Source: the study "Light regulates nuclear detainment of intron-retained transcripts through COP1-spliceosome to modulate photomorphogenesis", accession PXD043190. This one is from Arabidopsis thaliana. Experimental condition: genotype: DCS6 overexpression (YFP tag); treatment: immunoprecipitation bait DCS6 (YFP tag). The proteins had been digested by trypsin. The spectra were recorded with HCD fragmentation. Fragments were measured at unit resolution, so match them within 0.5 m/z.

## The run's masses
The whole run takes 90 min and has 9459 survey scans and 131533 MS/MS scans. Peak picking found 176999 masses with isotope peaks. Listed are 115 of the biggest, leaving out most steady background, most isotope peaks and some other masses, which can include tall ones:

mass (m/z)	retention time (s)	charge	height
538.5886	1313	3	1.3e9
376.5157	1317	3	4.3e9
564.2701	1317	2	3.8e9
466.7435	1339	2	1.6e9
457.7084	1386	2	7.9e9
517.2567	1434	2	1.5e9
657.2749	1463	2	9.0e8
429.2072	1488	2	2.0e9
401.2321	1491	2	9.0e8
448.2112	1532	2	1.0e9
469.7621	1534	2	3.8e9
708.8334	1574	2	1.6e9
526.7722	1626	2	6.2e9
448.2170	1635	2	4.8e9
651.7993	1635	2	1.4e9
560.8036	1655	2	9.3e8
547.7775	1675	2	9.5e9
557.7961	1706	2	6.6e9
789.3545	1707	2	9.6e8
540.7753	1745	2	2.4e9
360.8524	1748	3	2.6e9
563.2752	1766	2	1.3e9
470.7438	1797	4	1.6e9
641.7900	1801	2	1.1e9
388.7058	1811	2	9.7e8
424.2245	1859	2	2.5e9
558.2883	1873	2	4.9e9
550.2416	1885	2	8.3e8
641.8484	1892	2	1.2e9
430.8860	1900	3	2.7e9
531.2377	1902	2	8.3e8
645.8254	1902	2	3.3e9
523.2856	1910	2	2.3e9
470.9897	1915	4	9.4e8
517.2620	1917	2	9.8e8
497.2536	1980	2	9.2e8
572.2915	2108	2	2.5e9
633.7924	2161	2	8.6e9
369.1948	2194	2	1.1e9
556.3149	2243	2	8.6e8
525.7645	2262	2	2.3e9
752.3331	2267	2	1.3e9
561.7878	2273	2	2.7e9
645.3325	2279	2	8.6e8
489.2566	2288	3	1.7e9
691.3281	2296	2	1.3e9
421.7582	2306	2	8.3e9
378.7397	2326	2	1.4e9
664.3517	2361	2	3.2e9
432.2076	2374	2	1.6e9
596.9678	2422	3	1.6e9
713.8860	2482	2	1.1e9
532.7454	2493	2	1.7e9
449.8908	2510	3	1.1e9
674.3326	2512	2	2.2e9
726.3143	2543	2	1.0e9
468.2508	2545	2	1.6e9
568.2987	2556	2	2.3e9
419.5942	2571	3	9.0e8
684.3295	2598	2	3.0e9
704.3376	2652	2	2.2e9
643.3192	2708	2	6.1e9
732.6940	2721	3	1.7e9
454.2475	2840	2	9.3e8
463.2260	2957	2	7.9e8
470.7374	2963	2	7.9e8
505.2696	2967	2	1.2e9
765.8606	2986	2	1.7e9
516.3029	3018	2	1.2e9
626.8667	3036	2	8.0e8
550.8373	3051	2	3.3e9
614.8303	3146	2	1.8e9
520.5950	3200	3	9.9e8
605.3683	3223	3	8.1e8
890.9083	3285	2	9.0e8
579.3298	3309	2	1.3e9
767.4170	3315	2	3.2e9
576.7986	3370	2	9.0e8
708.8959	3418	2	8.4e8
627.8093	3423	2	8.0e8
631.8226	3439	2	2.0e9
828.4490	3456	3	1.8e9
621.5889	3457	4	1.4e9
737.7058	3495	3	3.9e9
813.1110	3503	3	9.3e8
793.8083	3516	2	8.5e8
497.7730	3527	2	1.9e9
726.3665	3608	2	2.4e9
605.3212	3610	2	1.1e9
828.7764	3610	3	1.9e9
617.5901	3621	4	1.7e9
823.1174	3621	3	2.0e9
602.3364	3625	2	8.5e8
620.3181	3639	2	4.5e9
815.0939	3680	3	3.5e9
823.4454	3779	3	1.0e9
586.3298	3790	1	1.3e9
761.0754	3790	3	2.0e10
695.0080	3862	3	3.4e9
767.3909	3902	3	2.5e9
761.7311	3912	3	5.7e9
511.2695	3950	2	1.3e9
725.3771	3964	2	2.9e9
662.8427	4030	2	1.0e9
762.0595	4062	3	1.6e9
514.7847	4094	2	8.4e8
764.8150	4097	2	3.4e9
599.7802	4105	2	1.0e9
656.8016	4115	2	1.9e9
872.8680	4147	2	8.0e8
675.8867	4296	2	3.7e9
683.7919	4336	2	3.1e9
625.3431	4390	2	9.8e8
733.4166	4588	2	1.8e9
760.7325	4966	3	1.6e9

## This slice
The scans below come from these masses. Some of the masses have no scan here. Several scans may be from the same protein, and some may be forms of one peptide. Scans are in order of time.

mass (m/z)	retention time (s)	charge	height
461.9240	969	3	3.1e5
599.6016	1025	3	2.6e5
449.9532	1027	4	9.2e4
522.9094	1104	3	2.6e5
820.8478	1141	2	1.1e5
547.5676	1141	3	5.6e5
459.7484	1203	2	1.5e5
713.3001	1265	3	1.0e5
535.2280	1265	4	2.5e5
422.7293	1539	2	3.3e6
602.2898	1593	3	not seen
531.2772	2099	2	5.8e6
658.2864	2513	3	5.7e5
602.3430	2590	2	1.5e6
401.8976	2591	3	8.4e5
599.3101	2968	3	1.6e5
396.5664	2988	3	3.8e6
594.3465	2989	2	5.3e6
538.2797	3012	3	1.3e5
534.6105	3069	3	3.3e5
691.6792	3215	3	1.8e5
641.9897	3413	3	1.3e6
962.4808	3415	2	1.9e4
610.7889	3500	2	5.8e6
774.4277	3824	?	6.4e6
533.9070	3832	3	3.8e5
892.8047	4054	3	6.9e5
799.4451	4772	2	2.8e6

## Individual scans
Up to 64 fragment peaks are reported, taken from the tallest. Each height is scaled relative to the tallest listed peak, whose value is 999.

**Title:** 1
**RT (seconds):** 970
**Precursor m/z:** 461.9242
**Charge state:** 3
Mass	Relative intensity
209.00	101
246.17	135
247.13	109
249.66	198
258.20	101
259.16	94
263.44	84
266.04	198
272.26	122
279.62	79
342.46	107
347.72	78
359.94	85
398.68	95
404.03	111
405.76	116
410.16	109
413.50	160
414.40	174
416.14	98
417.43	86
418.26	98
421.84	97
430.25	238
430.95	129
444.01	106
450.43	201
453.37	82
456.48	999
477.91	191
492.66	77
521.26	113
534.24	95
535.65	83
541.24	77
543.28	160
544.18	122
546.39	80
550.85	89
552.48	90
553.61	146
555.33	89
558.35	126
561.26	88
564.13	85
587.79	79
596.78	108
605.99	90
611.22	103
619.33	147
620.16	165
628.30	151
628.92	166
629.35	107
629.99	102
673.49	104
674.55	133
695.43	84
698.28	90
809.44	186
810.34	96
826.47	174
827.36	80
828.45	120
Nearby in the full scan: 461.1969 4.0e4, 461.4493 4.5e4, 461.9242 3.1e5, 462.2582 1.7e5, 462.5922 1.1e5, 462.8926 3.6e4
What each peak is:
ion	m/z
y2	246.17
y4	430.25
y5	558.35
y5^2	279.62
y11^2	628.30
b2	258.20
b4	543.28
b4^2	272.26
b7	826.47
b8^2	477.91
y5-NH3	541.24
b11^2 or y11-H2O^2	619.33
b7 iso1	827.36
Suggested sequence: KEREPADKPSVK
Conf.: near certain

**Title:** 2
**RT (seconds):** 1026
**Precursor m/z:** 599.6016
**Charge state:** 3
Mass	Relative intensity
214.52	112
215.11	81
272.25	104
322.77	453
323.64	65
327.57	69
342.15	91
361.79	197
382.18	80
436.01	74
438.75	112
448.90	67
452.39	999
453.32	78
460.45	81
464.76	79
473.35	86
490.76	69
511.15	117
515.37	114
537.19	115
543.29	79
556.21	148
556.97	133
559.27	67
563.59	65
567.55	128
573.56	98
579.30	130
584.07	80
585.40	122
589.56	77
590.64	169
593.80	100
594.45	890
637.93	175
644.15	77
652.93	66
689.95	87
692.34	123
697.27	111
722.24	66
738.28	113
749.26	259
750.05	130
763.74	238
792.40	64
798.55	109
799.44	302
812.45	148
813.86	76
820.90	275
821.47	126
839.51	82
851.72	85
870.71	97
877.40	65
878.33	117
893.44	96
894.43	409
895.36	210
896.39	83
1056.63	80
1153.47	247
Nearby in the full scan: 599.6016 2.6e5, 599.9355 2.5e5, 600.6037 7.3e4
What each peak is:
ion	m/z
y2	272.25
y5^2	322.77
y8^2	452.39
y14^2	749.26
y15^2	792.40
y16^2	820.90
b7	722.24
b7^2	361.79
b9	894.43
b12	1153.47
b15^2	763.74
y7-NH3	799.44
b9-NH3	877.40
b9-H2O^2	438.75
precursor-H2O^3	593.80
b9 iso1	895.36
Suggested sequence: RGSYSNGGDSGDSERPR
Conf.: near certain

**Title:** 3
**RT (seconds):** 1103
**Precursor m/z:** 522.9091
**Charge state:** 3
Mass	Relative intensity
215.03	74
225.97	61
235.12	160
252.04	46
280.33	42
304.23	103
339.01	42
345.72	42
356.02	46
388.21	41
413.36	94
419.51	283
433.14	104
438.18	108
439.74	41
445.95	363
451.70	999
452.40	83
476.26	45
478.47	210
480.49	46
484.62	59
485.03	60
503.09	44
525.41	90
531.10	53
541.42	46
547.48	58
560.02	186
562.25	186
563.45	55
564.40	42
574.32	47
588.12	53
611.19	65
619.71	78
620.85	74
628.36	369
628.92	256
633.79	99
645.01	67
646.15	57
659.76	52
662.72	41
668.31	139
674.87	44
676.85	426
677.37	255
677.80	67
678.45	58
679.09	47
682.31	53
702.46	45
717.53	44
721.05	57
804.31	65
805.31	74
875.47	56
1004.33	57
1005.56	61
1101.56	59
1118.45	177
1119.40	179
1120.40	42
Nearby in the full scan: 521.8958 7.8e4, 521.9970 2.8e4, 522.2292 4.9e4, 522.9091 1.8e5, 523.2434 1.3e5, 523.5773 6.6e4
What each peak is:
ion	m/z
y2	304.23
y3	433.14
y4	562.25
y5^2	345.72
y6	804.31
y7	875.47
y7^2	438.18
y8	1004.33
y9	1118.45
y9^2	560.02
y10^2	628.36
y10^3	419.51
y11^2	676.85
y11^3	451.70
b2	215.03
b9	1005.56
y4 iso1	563.45
Suggested sequence: DVPHNEANKEEER
Conf.: near certain

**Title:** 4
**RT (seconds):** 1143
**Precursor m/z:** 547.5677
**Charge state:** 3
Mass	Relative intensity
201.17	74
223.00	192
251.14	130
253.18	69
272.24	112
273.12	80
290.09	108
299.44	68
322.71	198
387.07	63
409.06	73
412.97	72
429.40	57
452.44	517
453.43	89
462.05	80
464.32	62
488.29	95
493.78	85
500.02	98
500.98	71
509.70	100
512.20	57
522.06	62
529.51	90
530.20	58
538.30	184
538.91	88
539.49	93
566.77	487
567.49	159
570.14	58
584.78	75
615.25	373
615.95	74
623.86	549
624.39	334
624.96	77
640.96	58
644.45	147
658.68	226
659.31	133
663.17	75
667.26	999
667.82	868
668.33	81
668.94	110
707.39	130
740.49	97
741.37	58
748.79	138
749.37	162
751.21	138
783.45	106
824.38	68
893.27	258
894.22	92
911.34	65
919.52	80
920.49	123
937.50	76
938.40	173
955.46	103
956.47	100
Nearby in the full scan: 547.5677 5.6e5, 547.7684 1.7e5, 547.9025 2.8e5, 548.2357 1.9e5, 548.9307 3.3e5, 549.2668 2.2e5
Against scan 2, this peptide measures about 156.10 Da lighter. Shared peaks include that scan's y2, y5^2, y8^2 and y14^2.
What each peak is:
ion	m/z
y2	272.24
y5	644.45
y5^2	322.71
y8^2	452.44
y9^2	509.70
y11^2	566.77
y12^2	623.86
y13^2	667.26
y14^2	748.79
b3-H2O	290.09
y10^2 or a6	538.30
Suggested sequence: GSYSNGGDSGDSERPR
Conf.: near certain

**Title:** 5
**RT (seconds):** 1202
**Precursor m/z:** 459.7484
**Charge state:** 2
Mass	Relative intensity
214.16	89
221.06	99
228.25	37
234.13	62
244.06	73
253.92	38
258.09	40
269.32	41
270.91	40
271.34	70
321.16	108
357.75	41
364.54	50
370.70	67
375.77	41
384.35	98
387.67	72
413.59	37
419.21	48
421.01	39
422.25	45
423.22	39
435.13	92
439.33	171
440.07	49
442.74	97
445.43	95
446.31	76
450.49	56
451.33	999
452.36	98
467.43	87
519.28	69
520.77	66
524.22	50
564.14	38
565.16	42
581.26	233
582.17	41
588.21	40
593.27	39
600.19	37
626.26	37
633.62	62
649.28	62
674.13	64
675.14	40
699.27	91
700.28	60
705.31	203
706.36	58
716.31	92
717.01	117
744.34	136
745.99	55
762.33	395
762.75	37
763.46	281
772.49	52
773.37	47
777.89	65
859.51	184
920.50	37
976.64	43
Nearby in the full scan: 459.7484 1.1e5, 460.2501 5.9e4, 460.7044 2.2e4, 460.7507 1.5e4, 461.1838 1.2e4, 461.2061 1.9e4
What each peak is:
ion	m/z
y7	705.31
y8	762.33
b2	214.16
b3	271.34
b5	467.43
b6	524.22
b7	581.26
b8	744.34
y2-NH3	321.16
y4-NH3	435.13
a5	439.33
a8	716.31
b7 iso1	582.17
y7 iso1	706.36
Suggested sequence: RGGPVGGYR
Conf.: near certain

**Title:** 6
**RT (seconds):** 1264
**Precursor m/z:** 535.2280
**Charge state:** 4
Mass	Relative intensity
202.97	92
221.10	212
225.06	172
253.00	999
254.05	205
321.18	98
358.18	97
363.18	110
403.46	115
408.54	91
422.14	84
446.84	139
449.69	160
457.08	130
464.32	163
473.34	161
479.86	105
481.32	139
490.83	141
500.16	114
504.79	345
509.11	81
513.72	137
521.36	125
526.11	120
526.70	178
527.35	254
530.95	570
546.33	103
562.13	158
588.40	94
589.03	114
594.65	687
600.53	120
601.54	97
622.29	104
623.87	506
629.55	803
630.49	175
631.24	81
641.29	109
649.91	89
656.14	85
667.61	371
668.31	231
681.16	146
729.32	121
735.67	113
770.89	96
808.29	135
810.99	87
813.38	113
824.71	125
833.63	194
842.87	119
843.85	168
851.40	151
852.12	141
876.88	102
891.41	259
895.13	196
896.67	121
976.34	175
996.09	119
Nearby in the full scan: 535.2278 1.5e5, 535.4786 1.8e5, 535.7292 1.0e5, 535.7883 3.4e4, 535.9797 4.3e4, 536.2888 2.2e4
What each peak is:
ion	m/z
y2	221.10
y3	358.18
y5	526.11
y11^2	623.87
y12^2	667.61
y16^2	851.40
y17^2	895.13
y18^3	629.55
b2	253.00
b7	668.31
b8^2	403.46
b17^3	594.65
a2	225.06
precursor-H2O^4	530.95
Suggested sequence: HDPSSGSHSFSDNTRPAHDS
Conf.: near certain

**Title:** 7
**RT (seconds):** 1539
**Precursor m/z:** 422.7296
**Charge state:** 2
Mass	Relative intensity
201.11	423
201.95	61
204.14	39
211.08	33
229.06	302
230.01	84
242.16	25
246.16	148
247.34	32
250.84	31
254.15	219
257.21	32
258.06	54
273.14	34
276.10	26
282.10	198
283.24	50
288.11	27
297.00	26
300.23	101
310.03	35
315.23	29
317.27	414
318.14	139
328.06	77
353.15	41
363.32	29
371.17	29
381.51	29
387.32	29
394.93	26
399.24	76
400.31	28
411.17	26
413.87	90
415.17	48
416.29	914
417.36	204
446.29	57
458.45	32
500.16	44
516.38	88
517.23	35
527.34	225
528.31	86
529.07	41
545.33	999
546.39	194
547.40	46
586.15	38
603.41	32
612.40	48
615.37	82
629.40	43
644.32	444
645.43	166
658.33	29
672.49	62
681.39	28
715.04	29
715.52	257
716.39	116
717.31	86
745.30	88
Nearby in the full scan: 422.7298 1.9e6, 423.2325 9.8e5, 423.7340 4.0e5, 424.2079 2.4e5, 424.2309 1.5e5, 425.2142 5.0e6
What each peak is:
ion	m/z
y2	246.16
y3	317.27
y4	416.29
y5	545.33
y6	644.32
y7	715.52
b2	201.11
b3	300.23
y4-NH3	399.24
y5-H2O	527.34
b3-H2O	282.10
b4-H2O	411.17
precursor-H2O^2	413.87
y4-NH3 iso1	400.31
y4 iso1	417.36
y5 iso1	546.39
y6 iso1	645.43
y7 iso1	716.39
Suggested sequence: EAVEVAAR
Conf.: near certain

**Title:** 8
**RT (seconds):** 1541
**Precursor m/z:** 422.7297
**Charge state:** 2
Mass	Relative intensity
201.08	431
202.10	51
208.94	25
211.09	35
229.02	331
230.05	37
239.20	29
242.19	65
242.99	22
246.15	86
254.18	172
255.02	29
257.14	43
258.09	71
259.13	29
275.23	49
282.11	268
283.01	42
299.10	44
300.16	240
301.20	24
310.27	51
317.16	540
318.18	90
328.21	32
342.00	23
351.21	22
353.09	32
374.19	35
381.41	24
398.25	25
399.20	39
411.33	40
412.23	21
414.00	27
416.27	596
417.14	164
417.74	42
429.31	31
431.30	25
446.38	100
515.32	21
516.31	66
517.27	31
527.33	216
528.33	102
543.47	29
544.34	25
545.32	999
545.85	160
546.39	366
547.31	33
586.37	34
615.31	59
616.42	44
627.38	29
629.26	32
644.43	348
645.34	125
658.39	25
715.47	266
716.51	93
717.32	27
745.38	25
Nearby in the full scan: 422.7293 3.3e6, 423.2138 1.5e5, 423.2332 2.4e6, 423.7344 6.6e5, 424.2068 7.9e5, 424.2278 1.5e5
The same precursor as scan 7 and at about the same time. The peaks in common include scan 7's b2, b3, y2, y3, y4, y5, y6 and y7.
What each peak is:
ion	m/z
y2	246.15
y3	317.16
y4	416.27
y5	545.32
y6	644.43
y7	715.47
b2	201.08
b3	300.16
b4	429.31
y4-NH3	399.20
y5-H2O	527.33
y6-NH3	627.38
b3-H2O	282.11
y4 iso1	417.14
y6 iso1	645.34
y7 iso1	716.51
Suggested sequence: EAVEVAAR
Conf.: near certain

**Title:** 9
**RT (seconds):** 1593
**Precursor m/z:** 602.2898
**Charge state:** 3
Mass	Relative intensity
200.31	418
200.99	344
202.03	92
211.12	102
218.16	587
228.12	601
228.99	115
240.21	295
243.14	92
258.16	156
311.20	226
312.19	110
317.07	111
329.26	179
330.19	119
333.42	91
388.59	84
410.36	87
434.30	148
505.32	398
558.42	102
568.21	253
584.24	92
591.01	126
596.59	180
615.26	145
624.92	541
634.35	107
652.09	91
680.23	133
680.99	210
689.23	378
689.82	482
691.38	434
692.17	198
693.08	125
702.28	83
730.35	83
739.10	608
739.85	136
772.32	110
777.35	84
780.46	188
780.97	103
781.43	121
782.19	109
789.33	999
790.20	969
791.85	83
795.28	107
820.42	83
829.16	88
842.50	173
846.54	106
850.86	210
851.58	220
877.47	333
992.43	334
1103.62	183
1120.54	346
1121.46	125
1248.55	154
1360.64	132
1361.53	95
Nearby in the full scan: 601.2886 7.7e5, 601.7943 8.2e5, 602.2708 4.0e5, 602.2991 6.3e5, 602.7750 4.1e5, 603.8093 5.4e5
What each peak is:
ion	m/z
y2	218.16
y4	434.30
y5	505.32
y6	634.35
y7	691.38
y8	820.42
y9	877.47
y10	992.43
y11	1120.54
y12	1248.55
y12^2	624.92
y13^2	689.23
y14^2	739.10
y15^2	789.33
b2	228.12
b3	329.26
y13-NH3	1360.64
y15-H2O^2	780.46
b2-NH3	211.12
b3-H2O	311.20
a2 or y2-H2O	200.31
precursor-H2O^3	596.59
y11 iso1	1121.46
y13-NH3 iso1	1361.53
Suggested sequence: NLTVEKQDGEGEATDAK
Conf.: near certain

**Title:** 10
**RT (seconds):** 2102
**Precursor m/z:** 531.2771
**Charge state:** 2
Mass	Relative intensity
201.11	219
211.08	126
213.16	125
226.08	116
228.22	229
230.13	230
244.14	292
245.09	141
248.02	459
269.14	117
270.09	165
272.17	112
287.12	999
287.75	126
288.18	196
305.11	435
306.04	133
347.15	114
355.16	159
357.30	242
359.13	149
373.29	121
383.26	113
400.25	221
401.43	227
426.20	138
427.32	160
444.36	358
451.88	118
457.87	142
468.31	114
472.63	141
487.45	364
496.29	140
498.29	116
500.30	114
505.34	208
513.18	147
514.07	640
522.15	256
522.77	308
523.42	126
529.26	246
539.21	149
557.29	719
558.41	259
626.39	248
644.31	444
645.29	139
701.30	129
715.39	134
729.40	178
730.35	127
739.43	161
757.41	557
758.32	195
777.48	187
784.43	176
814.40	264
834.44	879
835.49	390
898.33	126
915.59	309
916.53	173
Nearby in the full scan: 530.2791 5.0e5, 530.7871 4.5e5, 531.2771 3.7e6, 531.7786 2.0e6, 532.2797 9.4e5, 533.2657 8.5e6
What each peak is:
ion	m/z
y2	248.02
y3	305.11
y5	505.34
b2	244.14
b3	373.29
b4	444.36
b5	557.29
b6	644.31
b7	757.41
b8	814.40
b9	915.59
y2-H2O	230.13
y3-H2O	287.12
y4-H2O	400.25
b2-H2O	226.08
b3-H2O	355.16
b4-H2O	426.20
b5-H2O	539.21
b6-H2O	626.39
b7-H2O	739.43
b5 iso1	558.41
b6 iso1	645.29
b7 iso1	758.32
b9 iso1	916.53
Suggested sequence: KDEAISIGTQ
Conf.: near certain

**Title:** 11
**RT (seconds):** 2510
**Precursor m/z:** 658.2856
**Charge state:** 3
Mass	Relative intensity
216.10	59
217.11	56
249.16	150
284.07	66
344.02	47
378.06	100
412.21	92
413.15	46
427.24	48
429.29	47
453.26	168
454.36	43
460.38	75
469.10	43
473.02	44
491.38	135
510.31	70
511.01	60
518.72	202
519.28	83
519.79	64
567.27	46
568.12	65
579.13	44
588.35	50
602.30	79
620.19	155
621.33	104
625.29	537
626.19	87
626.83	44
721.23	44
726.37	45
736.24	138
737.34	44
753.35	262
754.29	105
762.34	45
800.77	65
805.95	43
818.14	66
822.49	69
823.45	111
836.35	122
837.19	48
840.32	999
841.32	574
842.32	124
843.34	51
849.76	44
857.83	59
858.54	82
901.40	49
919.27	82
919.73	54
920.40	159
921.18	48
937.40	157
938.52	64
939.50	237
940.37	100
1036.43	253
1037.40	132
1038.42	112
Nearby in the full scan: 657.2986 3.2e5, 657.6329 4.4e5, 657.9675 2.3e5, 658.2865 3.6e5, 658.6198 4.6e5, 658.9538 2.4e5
What each peak is:
ion	m/z
y3	453.26
y4	568.12
y5	625.29
y6	753.35
y7	840.32
y8	939.50
y9	1036.43
y9^2	518.72
y11^2	626.83
b2	249.16
b3	378.06
b4	491.38
b5	620.19
b6	721.23
b7	836.35
b8	937.40
b10^2	567.27
y6-NH3	736.24
y3 iso1	454.36
y5 iso1	626.19
y6-NH3 iso1	737.34
y6 iso1	754.29
b7 iso1	837.19
y7 iso1	841.32
b8 iso1	938.52
y8 iso1	940.37
y9 iso1	1037.40
Suggested sequence: M(ox)TELETDTPVSQGDYDR
Conf.: near certain

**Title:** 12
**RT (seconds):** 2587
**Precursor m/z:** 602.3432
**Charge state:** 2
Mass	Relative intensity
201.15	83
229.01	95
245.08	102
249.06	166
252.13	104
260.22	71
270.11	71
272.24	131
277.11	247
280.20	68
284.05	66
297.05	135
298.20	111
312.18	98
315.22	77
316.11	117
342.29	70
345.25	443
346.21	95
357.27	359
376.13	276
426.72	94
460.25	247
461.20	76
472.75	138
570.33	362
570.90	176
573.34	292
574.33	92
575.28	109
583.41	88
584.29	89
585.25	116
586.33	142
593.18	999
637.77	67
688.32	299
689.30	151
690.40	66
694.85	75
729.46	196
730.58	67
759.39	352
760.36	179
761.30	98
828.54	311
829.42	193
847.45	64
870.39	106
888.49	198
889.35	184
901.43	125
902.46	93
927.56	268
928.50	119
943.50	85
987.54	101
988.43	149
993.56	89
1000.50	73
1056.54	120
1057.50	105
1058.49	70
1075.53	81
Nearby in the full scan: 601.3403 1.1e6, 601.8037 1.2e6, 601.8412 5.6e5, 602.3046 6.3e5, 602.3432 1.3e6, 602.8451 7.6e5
What each peak is:
ion	m/z
y2	260.22
y3	357.27
y6	729.46
y7	828.54
y8	927.56
y9	1056.54
b2	277.11
b3	376.13
b7	847.45
b5-H2O	585.25
b5-NH3	586.33
a2	249.06
a5	575.28
precursor-H2O^2	593.18
y6 iso1	730.58
y8 iso1	928.50
Suggested sequence: M(ox)EVVKPFPLK
Conf.: near certain

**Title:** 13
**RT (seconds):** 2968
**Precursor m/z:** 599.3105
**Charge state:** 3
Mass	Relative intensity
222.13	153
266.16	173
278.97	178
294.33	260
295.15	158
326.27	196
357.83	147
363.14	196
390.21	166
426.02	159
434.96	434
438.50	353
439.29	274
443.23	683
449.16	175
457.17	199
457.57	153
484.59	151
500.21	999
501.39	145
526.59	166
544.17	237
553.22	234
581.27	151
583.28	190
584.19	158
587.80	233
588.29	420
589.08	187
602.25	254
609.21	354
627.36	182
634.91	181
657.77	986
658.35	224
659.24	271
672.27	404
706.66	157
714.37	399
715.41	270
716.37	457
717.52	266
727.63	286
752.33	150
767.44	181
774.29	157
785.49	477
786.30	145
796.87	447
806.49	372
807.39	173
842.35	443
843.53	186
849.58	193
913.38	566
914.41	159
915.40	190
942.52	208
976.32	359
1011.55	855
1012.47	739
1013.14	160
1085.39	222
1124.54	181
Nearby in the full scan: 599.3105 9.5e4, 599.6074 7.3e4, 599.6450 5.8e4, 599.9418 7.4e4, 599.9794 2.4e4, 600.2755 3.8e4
What each peak is:
ion	m/z
y4	443.23
y4^2	222.13
y5	500.21
y7	714.37
y7^2	357.83
y10	1011.55
y11	1124.54
y15^2	806.49
y16^2	842.35
b5	544.17
b6	672.27
b7	785.49
b7-H2O	767.44
y5 iso1	501.39
b7 iso1	786.30
Suggested sequence: LADDEKIPSLDVGPNGR
Conf.: near certain

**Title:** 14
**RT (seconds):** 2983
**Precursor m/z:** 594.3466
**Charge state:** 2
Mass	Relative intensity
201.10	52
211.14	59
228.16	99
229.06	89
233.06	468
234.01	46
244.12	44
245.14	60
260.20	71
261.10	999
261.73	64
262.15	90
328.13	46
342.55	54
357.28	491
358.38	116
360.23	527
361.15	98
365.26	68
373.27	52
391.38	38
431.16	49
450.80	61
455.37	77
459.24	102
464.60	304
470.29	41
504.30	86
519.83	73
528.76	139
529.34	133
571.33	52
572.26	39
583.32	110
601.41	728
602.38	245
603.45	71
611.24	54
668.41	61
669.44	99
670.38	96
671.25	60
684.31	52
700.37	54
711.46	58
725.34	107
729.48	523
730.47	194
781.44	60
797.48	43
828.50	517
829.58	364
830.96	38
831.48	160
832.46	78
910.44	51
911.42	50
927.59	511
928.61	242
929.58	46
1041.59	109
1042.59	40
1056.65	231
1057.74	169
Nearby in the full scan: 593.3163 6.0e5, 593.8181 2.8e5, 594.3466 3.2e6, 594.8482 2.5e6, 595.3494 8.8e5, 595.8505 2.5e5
Against scan 12, the neutral mass is about 15.99 Da lighter. The peaks in common include scan 12's y2, y3, y6, y7, y8 and y9. Moved by the same mass: scan 12's b2 to 261.10, b3 to 360.23, b7 to 831.48.
What each peak is:
ion	m/z
y2	260.20
y3	357.28
y4	504.30
y5	601.41
y6	729.48
y6^2	365.26
y7	828.50
y8	927.59
y8^2	464.60
y9	1056.65
y9^2	528.76
b2	261.10
b3	360.23
b4	459.24
b6	684.31
b7	831.48
b9	1041.59
y6-H2O	711.46
b8-H2O	910.44
a2	233.06
a4	431.16
y3 iso1	358.38
b3 iso1	361.15
y5 iso1	602.38
y6 iso1	730.47
b7 iso1	832.46
b9 iso1	1042.59
y9 iso1	1057.74
Suggested sequence: MEVVKPFPLK
Conf.: near certain

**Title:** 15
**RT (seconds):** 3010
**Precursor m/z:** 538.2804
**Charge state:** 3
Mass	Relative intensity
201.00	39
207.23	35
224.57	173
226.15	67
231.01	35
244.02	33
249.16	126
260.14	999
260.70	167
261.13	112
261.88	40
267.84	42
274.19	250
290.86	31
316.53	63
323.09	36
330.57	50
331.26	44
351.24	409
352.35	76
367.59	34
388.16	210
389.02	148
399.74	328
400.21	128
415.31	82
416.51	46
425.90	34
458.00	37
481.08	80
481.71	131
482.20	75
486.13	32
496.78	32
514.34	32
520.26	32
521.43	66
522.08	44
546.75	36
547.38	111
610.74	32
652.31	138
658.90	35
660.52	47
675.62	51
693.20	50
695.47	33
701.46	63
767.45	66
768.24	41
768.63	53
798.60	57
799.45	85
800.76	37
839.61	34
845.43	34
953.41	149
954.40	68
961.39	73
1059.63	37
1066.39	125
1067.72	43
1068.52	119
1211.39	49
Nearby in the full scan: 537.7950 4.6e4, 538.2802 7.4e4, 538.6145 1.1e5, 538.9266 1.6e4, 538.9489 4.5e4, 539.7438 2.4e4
What each peak is:
ion	m/z
y4	521.43
y5	652.31
y6	767.45
y8	953.41
y9	1066.39
b3	351.24
b4^2	224.57
b5	547.38
b5^2	274.19
b6	660.52
b7^2	388.16
b9	961.39
b9^2	481.71
b10^2	546.75
a3	323.09
b3 iso1	352.35
y8 iso1	954.40
Suggested sequence: RGHPVIDADMFLNK
Conf.: near certain

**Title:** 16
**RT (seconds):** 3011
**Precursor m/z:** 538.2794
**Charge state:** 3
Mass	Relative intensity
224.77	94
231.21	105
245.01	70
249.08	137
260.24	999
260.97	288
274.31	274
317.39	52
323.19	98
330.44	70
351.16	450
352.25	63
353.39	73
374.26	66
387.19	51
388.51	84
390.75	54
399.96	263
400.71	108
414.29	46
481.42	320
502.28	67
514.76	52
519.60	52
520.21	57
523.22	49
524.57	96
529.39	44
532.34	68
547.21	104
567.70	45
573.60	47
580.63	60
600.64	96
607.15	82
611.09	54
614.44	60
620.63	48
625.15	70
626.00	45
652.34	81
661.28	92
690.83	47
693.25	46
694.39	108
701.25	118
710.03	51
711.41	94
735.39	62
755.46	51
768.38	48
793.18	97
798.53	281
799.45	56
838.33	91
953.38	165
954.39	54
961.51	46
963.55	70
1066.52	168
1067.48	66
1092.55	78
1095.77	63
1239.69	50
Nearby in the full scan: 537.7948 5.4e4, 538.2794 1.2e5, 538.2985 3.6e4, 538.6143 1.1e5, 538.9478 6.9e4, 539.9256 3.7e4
Same precursor as scan 15 and at about the same time. Recurring here: that scan's b5, b5^2, b7^2, b9, b9^2, y5, y8 and y9.
What each peak is:
ion	m/z
y3	374.26
y5	652.34
y7	838.33
y8	953.38
y9	1066.52
b3	351.16
b4^2	224.77
b5	547.21
b5^2	274.31
b7^2	388.51
b9	961.51
b9^2	481.42
b10	1092.55
a3	323.19
y2 or y4^2	260.97
b3 iso1	352.25
y8 iso1	954.39
y9 iso1	1067.48
Suggested sequence: RGHPVIDADMFLNK
Conf.: near certain

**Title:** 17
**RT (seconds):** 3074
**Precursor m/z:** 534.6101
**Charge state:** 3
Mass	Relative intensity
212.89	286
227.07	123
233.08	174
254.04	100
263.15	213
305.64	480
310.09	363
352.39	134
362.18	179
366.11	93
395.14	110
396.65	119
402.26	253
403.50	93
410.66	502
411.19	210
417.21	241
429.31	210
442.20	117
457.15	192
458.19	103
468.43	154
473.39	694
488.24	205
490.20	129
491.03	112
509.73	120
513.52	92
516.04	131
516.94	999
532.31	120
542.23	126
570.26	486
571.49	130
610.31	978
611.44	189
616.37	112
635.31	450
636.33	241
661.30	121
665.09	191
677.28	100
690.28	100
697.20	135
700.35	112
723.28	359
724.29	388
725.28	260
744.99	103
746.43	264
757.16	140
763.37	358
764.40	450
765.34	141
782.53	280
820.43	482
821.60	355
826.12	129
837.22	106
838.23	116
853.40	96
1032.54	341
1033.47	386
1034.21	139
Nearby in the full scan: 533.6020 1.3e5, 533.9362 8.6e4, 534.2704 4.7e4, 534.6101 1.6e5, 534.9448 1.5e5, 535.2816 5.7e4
What each peak is:
ion	m/z
y4	402.26
y5	473.39
y6	610.31
y6^2	305.64
y7	723.28
y7^2	362.18
y8	820.43
y8^2	410.66
y9^2	468.43
y10	1032.54
y10^2	516.94
b3	310.09
b4	457.15
b5	570.26
a5	542.23
y6 iso1	611.44
Suggested sequence: GHDFIPDPIHAGGLR
Conf.: near certain

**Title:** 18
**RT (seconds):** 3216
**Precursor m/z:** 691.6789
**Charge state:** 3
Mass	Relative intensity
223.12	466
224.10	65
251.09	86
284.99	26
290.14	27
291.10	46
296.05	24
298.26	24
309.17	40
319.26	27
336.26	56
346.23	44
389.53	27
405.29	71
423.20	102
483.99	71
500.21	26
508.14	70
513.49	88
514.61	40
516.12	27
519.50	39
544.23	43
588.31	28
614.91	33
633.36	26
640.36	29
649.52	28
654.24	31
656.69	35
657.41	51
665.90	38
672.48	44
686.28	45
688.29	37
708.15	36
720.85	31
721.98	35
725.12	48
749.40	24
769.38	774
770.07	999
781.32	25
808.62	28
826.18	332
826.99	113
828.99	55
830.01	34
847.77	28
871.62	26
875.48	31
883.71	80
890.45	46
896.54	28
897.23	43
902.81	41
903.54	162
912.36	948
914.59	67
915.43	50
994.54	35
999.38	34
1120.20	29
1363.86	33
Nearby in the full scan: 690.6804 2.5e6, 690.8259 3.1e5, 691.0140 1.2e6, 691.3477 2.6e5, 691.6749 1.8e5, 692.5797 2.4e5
What each peak is:
ion	m/z
y4	500.21
y6	688.29
y8	914.59
y12^2	720.85
y13^2	769.38
y13^3	513.49
y14^2	826.18
y16^2	912.36
b2	251.09
b4	423.20
b6	633.36
b8	875.48
y8-H2O	896.54
a2	223.12
y15^2 or b16-H2O^2	883.71
y8 iso1	915.43
Suggested sequence: SYGDLPELQRPETSPLDR
Conf.: near certain

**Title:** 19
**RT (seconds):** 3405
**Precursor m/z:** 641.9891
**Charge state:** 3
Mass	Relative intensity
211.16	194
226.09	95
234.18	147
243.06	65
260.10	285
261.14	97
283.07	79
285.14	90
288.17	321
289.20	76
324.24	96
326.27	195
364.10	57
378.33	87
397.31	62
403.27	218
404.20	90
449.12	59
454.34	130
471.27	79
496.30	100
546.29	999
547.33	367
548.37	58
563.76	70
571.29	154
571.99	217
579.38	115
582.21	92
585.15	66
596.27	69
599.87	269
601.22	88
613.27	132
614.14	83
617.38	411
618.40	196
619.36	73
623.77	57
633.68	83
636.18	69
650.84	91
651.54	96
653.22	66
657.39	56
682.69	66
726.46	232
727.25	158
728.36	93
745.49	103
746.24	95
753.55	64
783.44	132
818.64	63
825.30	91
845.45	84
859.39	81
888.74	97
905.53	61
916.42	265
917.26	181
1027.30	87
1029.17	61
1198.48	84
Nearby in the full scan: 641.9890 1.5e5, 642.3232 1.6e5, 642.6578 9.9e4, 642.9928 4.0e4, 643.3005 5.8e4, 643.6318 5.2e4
What each peak is:
ion	m/z
y2	234.18
y4	378.33
y5	449.12
y6	546.29
y7	617.38
y8	745.49
y9	859.39
y10	916.42
y12^2	571.29
y13	1198.48
y13^2	599.87
b2	288.17
b3	403.27
b5	613.27
b6	726.46
b7	783.44
a2	260.10
precursor-H2O^3	636.18
y6 iso1	547.33
y7 iso1	618.40
y10 iso1	917.26
Suggested sequence: TWDPLLGPQGNQAPAGSSK
Conf.: near certain

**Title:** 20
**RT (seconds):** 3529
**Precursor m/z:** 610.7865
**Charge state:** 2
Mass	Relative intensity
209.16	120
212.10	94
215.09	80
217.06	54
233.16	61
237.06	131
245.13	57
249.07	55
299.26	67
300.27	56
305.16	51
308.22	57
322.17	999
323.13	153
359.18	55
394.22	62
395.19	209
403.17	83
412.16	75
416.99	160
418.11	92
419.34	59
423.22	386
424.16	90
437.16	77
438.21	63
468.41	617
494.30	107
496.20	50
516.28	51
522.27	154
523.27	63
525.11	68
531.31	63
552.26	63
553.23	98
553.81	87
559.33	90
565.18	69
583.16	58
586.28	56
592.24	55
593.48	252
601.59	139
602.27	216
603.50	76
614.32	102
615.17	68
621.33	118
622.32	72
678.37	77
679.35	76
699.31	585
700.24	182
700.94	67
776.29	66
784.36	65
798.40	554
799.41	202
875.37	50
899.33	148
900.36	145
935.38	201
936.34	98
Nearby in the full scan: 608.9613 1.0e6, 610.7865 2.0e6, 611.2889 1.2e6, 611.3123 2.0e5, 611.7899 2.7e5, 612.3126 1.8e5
What each peak is:
ion	m/z
y2	322.17
y3	437.16
y4	552.26
y5	699.31
y6	798.40
y7	935.38
y7^2	468.41
y9^2	553.23
b4	423.22
b5	522.27
b7	784.36
b8	899.33
y2-NH3	305.16
a4	395.19
a5	494.30
precursor-H2O^2	601.59
b4 iso1	424.16
b5 iso1	523.27
y5 iso1	700.24
y6 iso1	799.41
y7 iso1	936.34
Suggested sequence: DGLHVFDDFR
Conf.: near certain

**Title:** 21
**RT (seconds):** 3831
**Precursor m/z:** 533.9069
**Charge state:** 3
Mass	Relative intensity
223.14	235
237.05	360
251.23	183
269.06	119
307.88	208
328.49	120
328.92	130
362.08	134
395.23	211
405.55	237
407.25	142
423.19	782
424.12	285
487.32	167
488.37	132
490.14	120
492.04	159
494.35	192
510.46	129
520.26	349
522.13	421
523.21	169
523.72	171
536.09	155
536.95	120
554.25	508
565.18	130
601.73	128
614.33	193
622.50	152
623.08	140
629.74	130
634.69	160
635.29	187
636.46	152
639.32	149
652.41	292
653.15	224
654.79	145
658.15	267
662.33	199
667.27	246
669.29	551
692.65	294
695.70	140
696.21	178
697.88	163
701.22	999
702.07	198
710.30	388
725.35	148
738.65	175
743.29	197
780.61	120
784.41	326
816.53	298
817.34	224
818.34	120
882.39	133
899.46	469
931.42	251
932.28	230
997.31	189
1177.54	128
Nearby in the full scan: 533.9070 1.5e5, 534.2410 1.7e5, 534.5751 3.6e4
Compared with scan 20, the neutral mass is about 379.14 Da heavier. The peaks in common include scan 20's b4, b5, b7 and b8. Moved by the same mass, divided by the ion's charge: scan 20's y2 to 701.22 (y5 here), y3 to 816.53 (y6 here), y4 to 931.42 (y7 here), y6 to 1177.54 (y9 here), y9^2 to 743.29 (y12^2 here).
What each peak is:
ion	m/z
y2	269.06
y4	554.25
y5	701.22
y6	816.53
y7	931.42
y9	1177.54
y12^2	743.29
b4	423.19
b5	522.13
b6	669.29
b7	784.41
b8	899.46
b9^2	523.72
b10^2	601.73
b12^2	710.30
b4 iso1	424.12
b5 iso1	523.21
y5 iso1	702.07
Suggested sequence: DGLHVFDDFRESY
Conf.: near certain

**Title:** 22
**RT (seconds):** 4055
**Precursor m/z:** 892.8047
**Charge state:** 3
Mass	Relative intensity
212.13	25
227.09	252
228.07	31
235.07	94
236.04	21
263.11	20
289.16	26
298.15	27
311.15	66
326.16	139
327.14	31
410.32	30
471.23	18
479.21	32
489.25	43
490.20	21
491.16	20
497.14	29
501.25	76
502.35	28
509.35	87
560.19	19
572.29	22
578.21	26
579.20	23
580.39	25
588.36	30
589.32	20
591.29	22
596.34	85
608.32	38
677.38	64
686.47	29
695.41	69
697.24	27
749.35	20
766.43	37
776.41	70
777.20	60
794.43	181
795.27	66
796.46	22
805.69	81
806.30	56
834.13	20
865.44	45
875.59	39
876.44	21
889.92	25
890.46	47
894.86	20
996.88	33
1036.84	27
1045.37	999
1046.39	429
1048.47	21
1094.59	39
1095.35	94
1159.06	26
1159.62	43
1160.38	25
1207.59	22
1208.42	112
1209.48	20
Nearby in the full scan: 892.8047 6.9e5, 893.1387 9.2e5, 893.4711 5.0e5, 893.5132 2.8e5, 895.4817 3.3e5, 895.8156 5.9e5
What each peak is:
ion	m/z
y3	289.16
y5	501.25
y6	572.29
y7	686.47
y18^2	889.92
y21^2	1045.37
y22^2	1094.59
y23^2	1159.06
y24^2	1207.59
y24^3	805.69
b2	263.11
b4	489.25
b5	588.36
a2	235.07
y5 iso1	502.35
Suggested sequence: DFPEVPNVLLRPTPGATSVNAPDAAK
Conf.: very likely

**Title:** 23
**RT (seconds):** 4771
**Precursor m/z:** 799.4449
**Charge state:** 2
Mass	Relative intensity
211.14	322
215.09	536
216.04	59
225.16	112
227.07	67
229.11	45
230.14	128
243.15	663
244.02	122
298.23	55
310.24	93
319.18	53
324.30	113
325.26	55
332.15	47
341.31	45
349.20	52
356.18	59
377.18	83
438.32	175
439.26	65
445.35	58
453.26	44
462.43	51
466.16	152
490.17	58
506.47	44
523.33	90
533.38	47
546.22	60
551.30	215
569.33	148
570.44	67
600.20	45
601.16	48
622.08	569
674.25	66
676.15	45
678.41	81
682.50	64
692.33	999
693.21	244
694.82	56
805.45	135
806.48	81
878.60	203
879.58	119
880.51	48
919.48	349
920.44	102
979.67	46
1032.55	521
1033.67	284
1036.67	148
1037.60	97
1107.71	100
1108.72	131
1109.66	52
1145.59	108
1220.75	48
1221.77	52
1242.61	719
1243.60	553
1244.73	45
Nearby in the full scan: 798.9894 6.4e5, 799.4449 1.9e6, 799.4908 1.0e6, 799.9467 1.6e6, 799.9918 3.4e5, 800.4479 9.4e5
What each peak is:
ion	m/z
y3	319.18
y4	466.16
y6	692.33
y7	805.45
y8	919.48
y9	1032.55
y10	1145.59
y11	1242.61
y11^2	622.08
y12^2	678.41
b2	243.15
b3	356.18
b4	453.26
y6-H2O	674.25
b2-H2O	225.16
a2	215.09
a8	878.60
y6 iso1	693.21
y7 iso1	806.48
y8 iso1	920.44
y9 iso1	1033.67
y11 iso1	1243.60
Suggested sequence: EIIPIINIPEFGDK
Conf.: near certain

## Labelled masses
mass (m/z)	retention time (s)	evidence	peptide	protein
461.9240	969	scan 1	KEREPADKPSVK	STT3A
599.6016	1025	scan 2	RGSYSNGGDSGDSERPR	RGGB
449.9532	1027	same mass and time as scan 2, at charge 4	RGSYSNGGDSGDSERPR	RGGB
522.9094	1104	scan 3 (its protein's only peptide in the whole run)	DVPHNEANKEEER	Zinc finger PHD-type domain-containing protein (A0A654EK13) (rests on one peptide)
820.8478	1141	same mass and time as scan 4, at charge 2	GSYSNGGDSGDSERPR	RGGB
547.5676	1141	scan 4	GSYSNGGDSGDSERPR	RGGB
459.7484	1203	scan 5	RGGPVGGYR	RGGB
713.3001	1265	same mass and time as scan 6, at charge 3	HDPSSGSHSFSDNTRPAHDS	ISTL1
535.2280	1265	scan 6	HDPSSGSHSFSDNTRPAHDS	ISTL1
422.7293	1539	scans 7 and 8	EAVEVAAR	tryptophan synthase (A0A178UFQ0)
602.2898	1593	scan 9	NLTVEKQDGEGEATDAK	RGGB
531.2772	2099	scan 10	KDEAISIGTQ	At1g09620
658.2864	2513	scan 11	M(ox)TELETDTPVSQGDYDR	TIF3H1
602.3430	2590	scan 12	M(ox)EVVKPFPLK	At1g09620
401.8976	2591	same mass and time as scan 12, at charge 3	M(ox)EVVKPFPLK	At1g09620
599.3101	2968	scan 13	LADDEKIPSLDVGPNGR	Small ribosomal subunit protein mS29 (A0A654EAI6)
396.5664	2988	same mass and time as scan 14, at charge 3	MEVVKPFPLK	At1g09620
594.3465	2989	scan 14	MEVVKPFPLK	At1g09620
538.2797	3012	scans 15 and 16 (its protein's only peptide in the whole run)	RGHPVIDADMFLNK	Uncharacterized protein (A0A5S9Y467) (rests on one peptide)
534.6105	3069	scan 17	GHDFIPDPIHAGGLR	tryptophan synthase (A0A178UFQ0)
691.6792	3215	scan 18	SYGDLPELQRPETSPLDR	ISTL1
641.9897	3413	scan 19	TWDPLLGPQGNQAPAGSSK	TOM2AH2
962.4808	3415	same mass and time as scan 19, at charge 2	TWDPLLGPQGNQAPAGSSK	TOM2AH2
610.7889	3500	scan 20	DGLHVFDDFR	STT3A
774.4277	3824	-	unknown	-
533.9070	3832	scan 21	DGLHVFDDFRESY	STT3A
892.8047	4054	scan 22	DFPEVPNVLLRPTPGATSVNAPDAAK	ISTL1
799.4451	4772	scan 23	EIIPIINIPEFGDK	At1g09620

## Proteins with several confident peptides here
- Scans 1, 20 and 21: 3 peptides of Dolichyl-diphosphooligosaccharide--protein glycosyltransferase subunit STT3A (STT3A, Q93ZY3). These scans cover residues 492-503 and 557-569 of its 779 residues.
- Scans 2, 4, 5 and 9: 4 peptides of RGG repeats nuclear RNA binding protein B (RGGB, O23593). These scans cover residues 109-117, 121-137 and 183-199 of its 360 residues.
- Scans 6, 18 and 22: 3 peptides of Regulator of Vps4 activity in the MVB pathway protein (ISTL1, F4HUX0). These scans cover residues 274-299, 581-598 and 630-649 of its 649 residues.
- Scans 7, 8 and 17: 2 peptides of tryptophan synthase (AXX17_At5g35860, A0A178UFQ0). These scans cover residues 266-273 and 379-393 of its 506 residues.
- Scans 10, 12, 14 and 23: 3 peptides of Leucine--tRNA ligase, cytoplasmic (At1g09620, F4I116). These scans cover residues 273-282, 430-443 and 1007-1016 of its 1091 residues.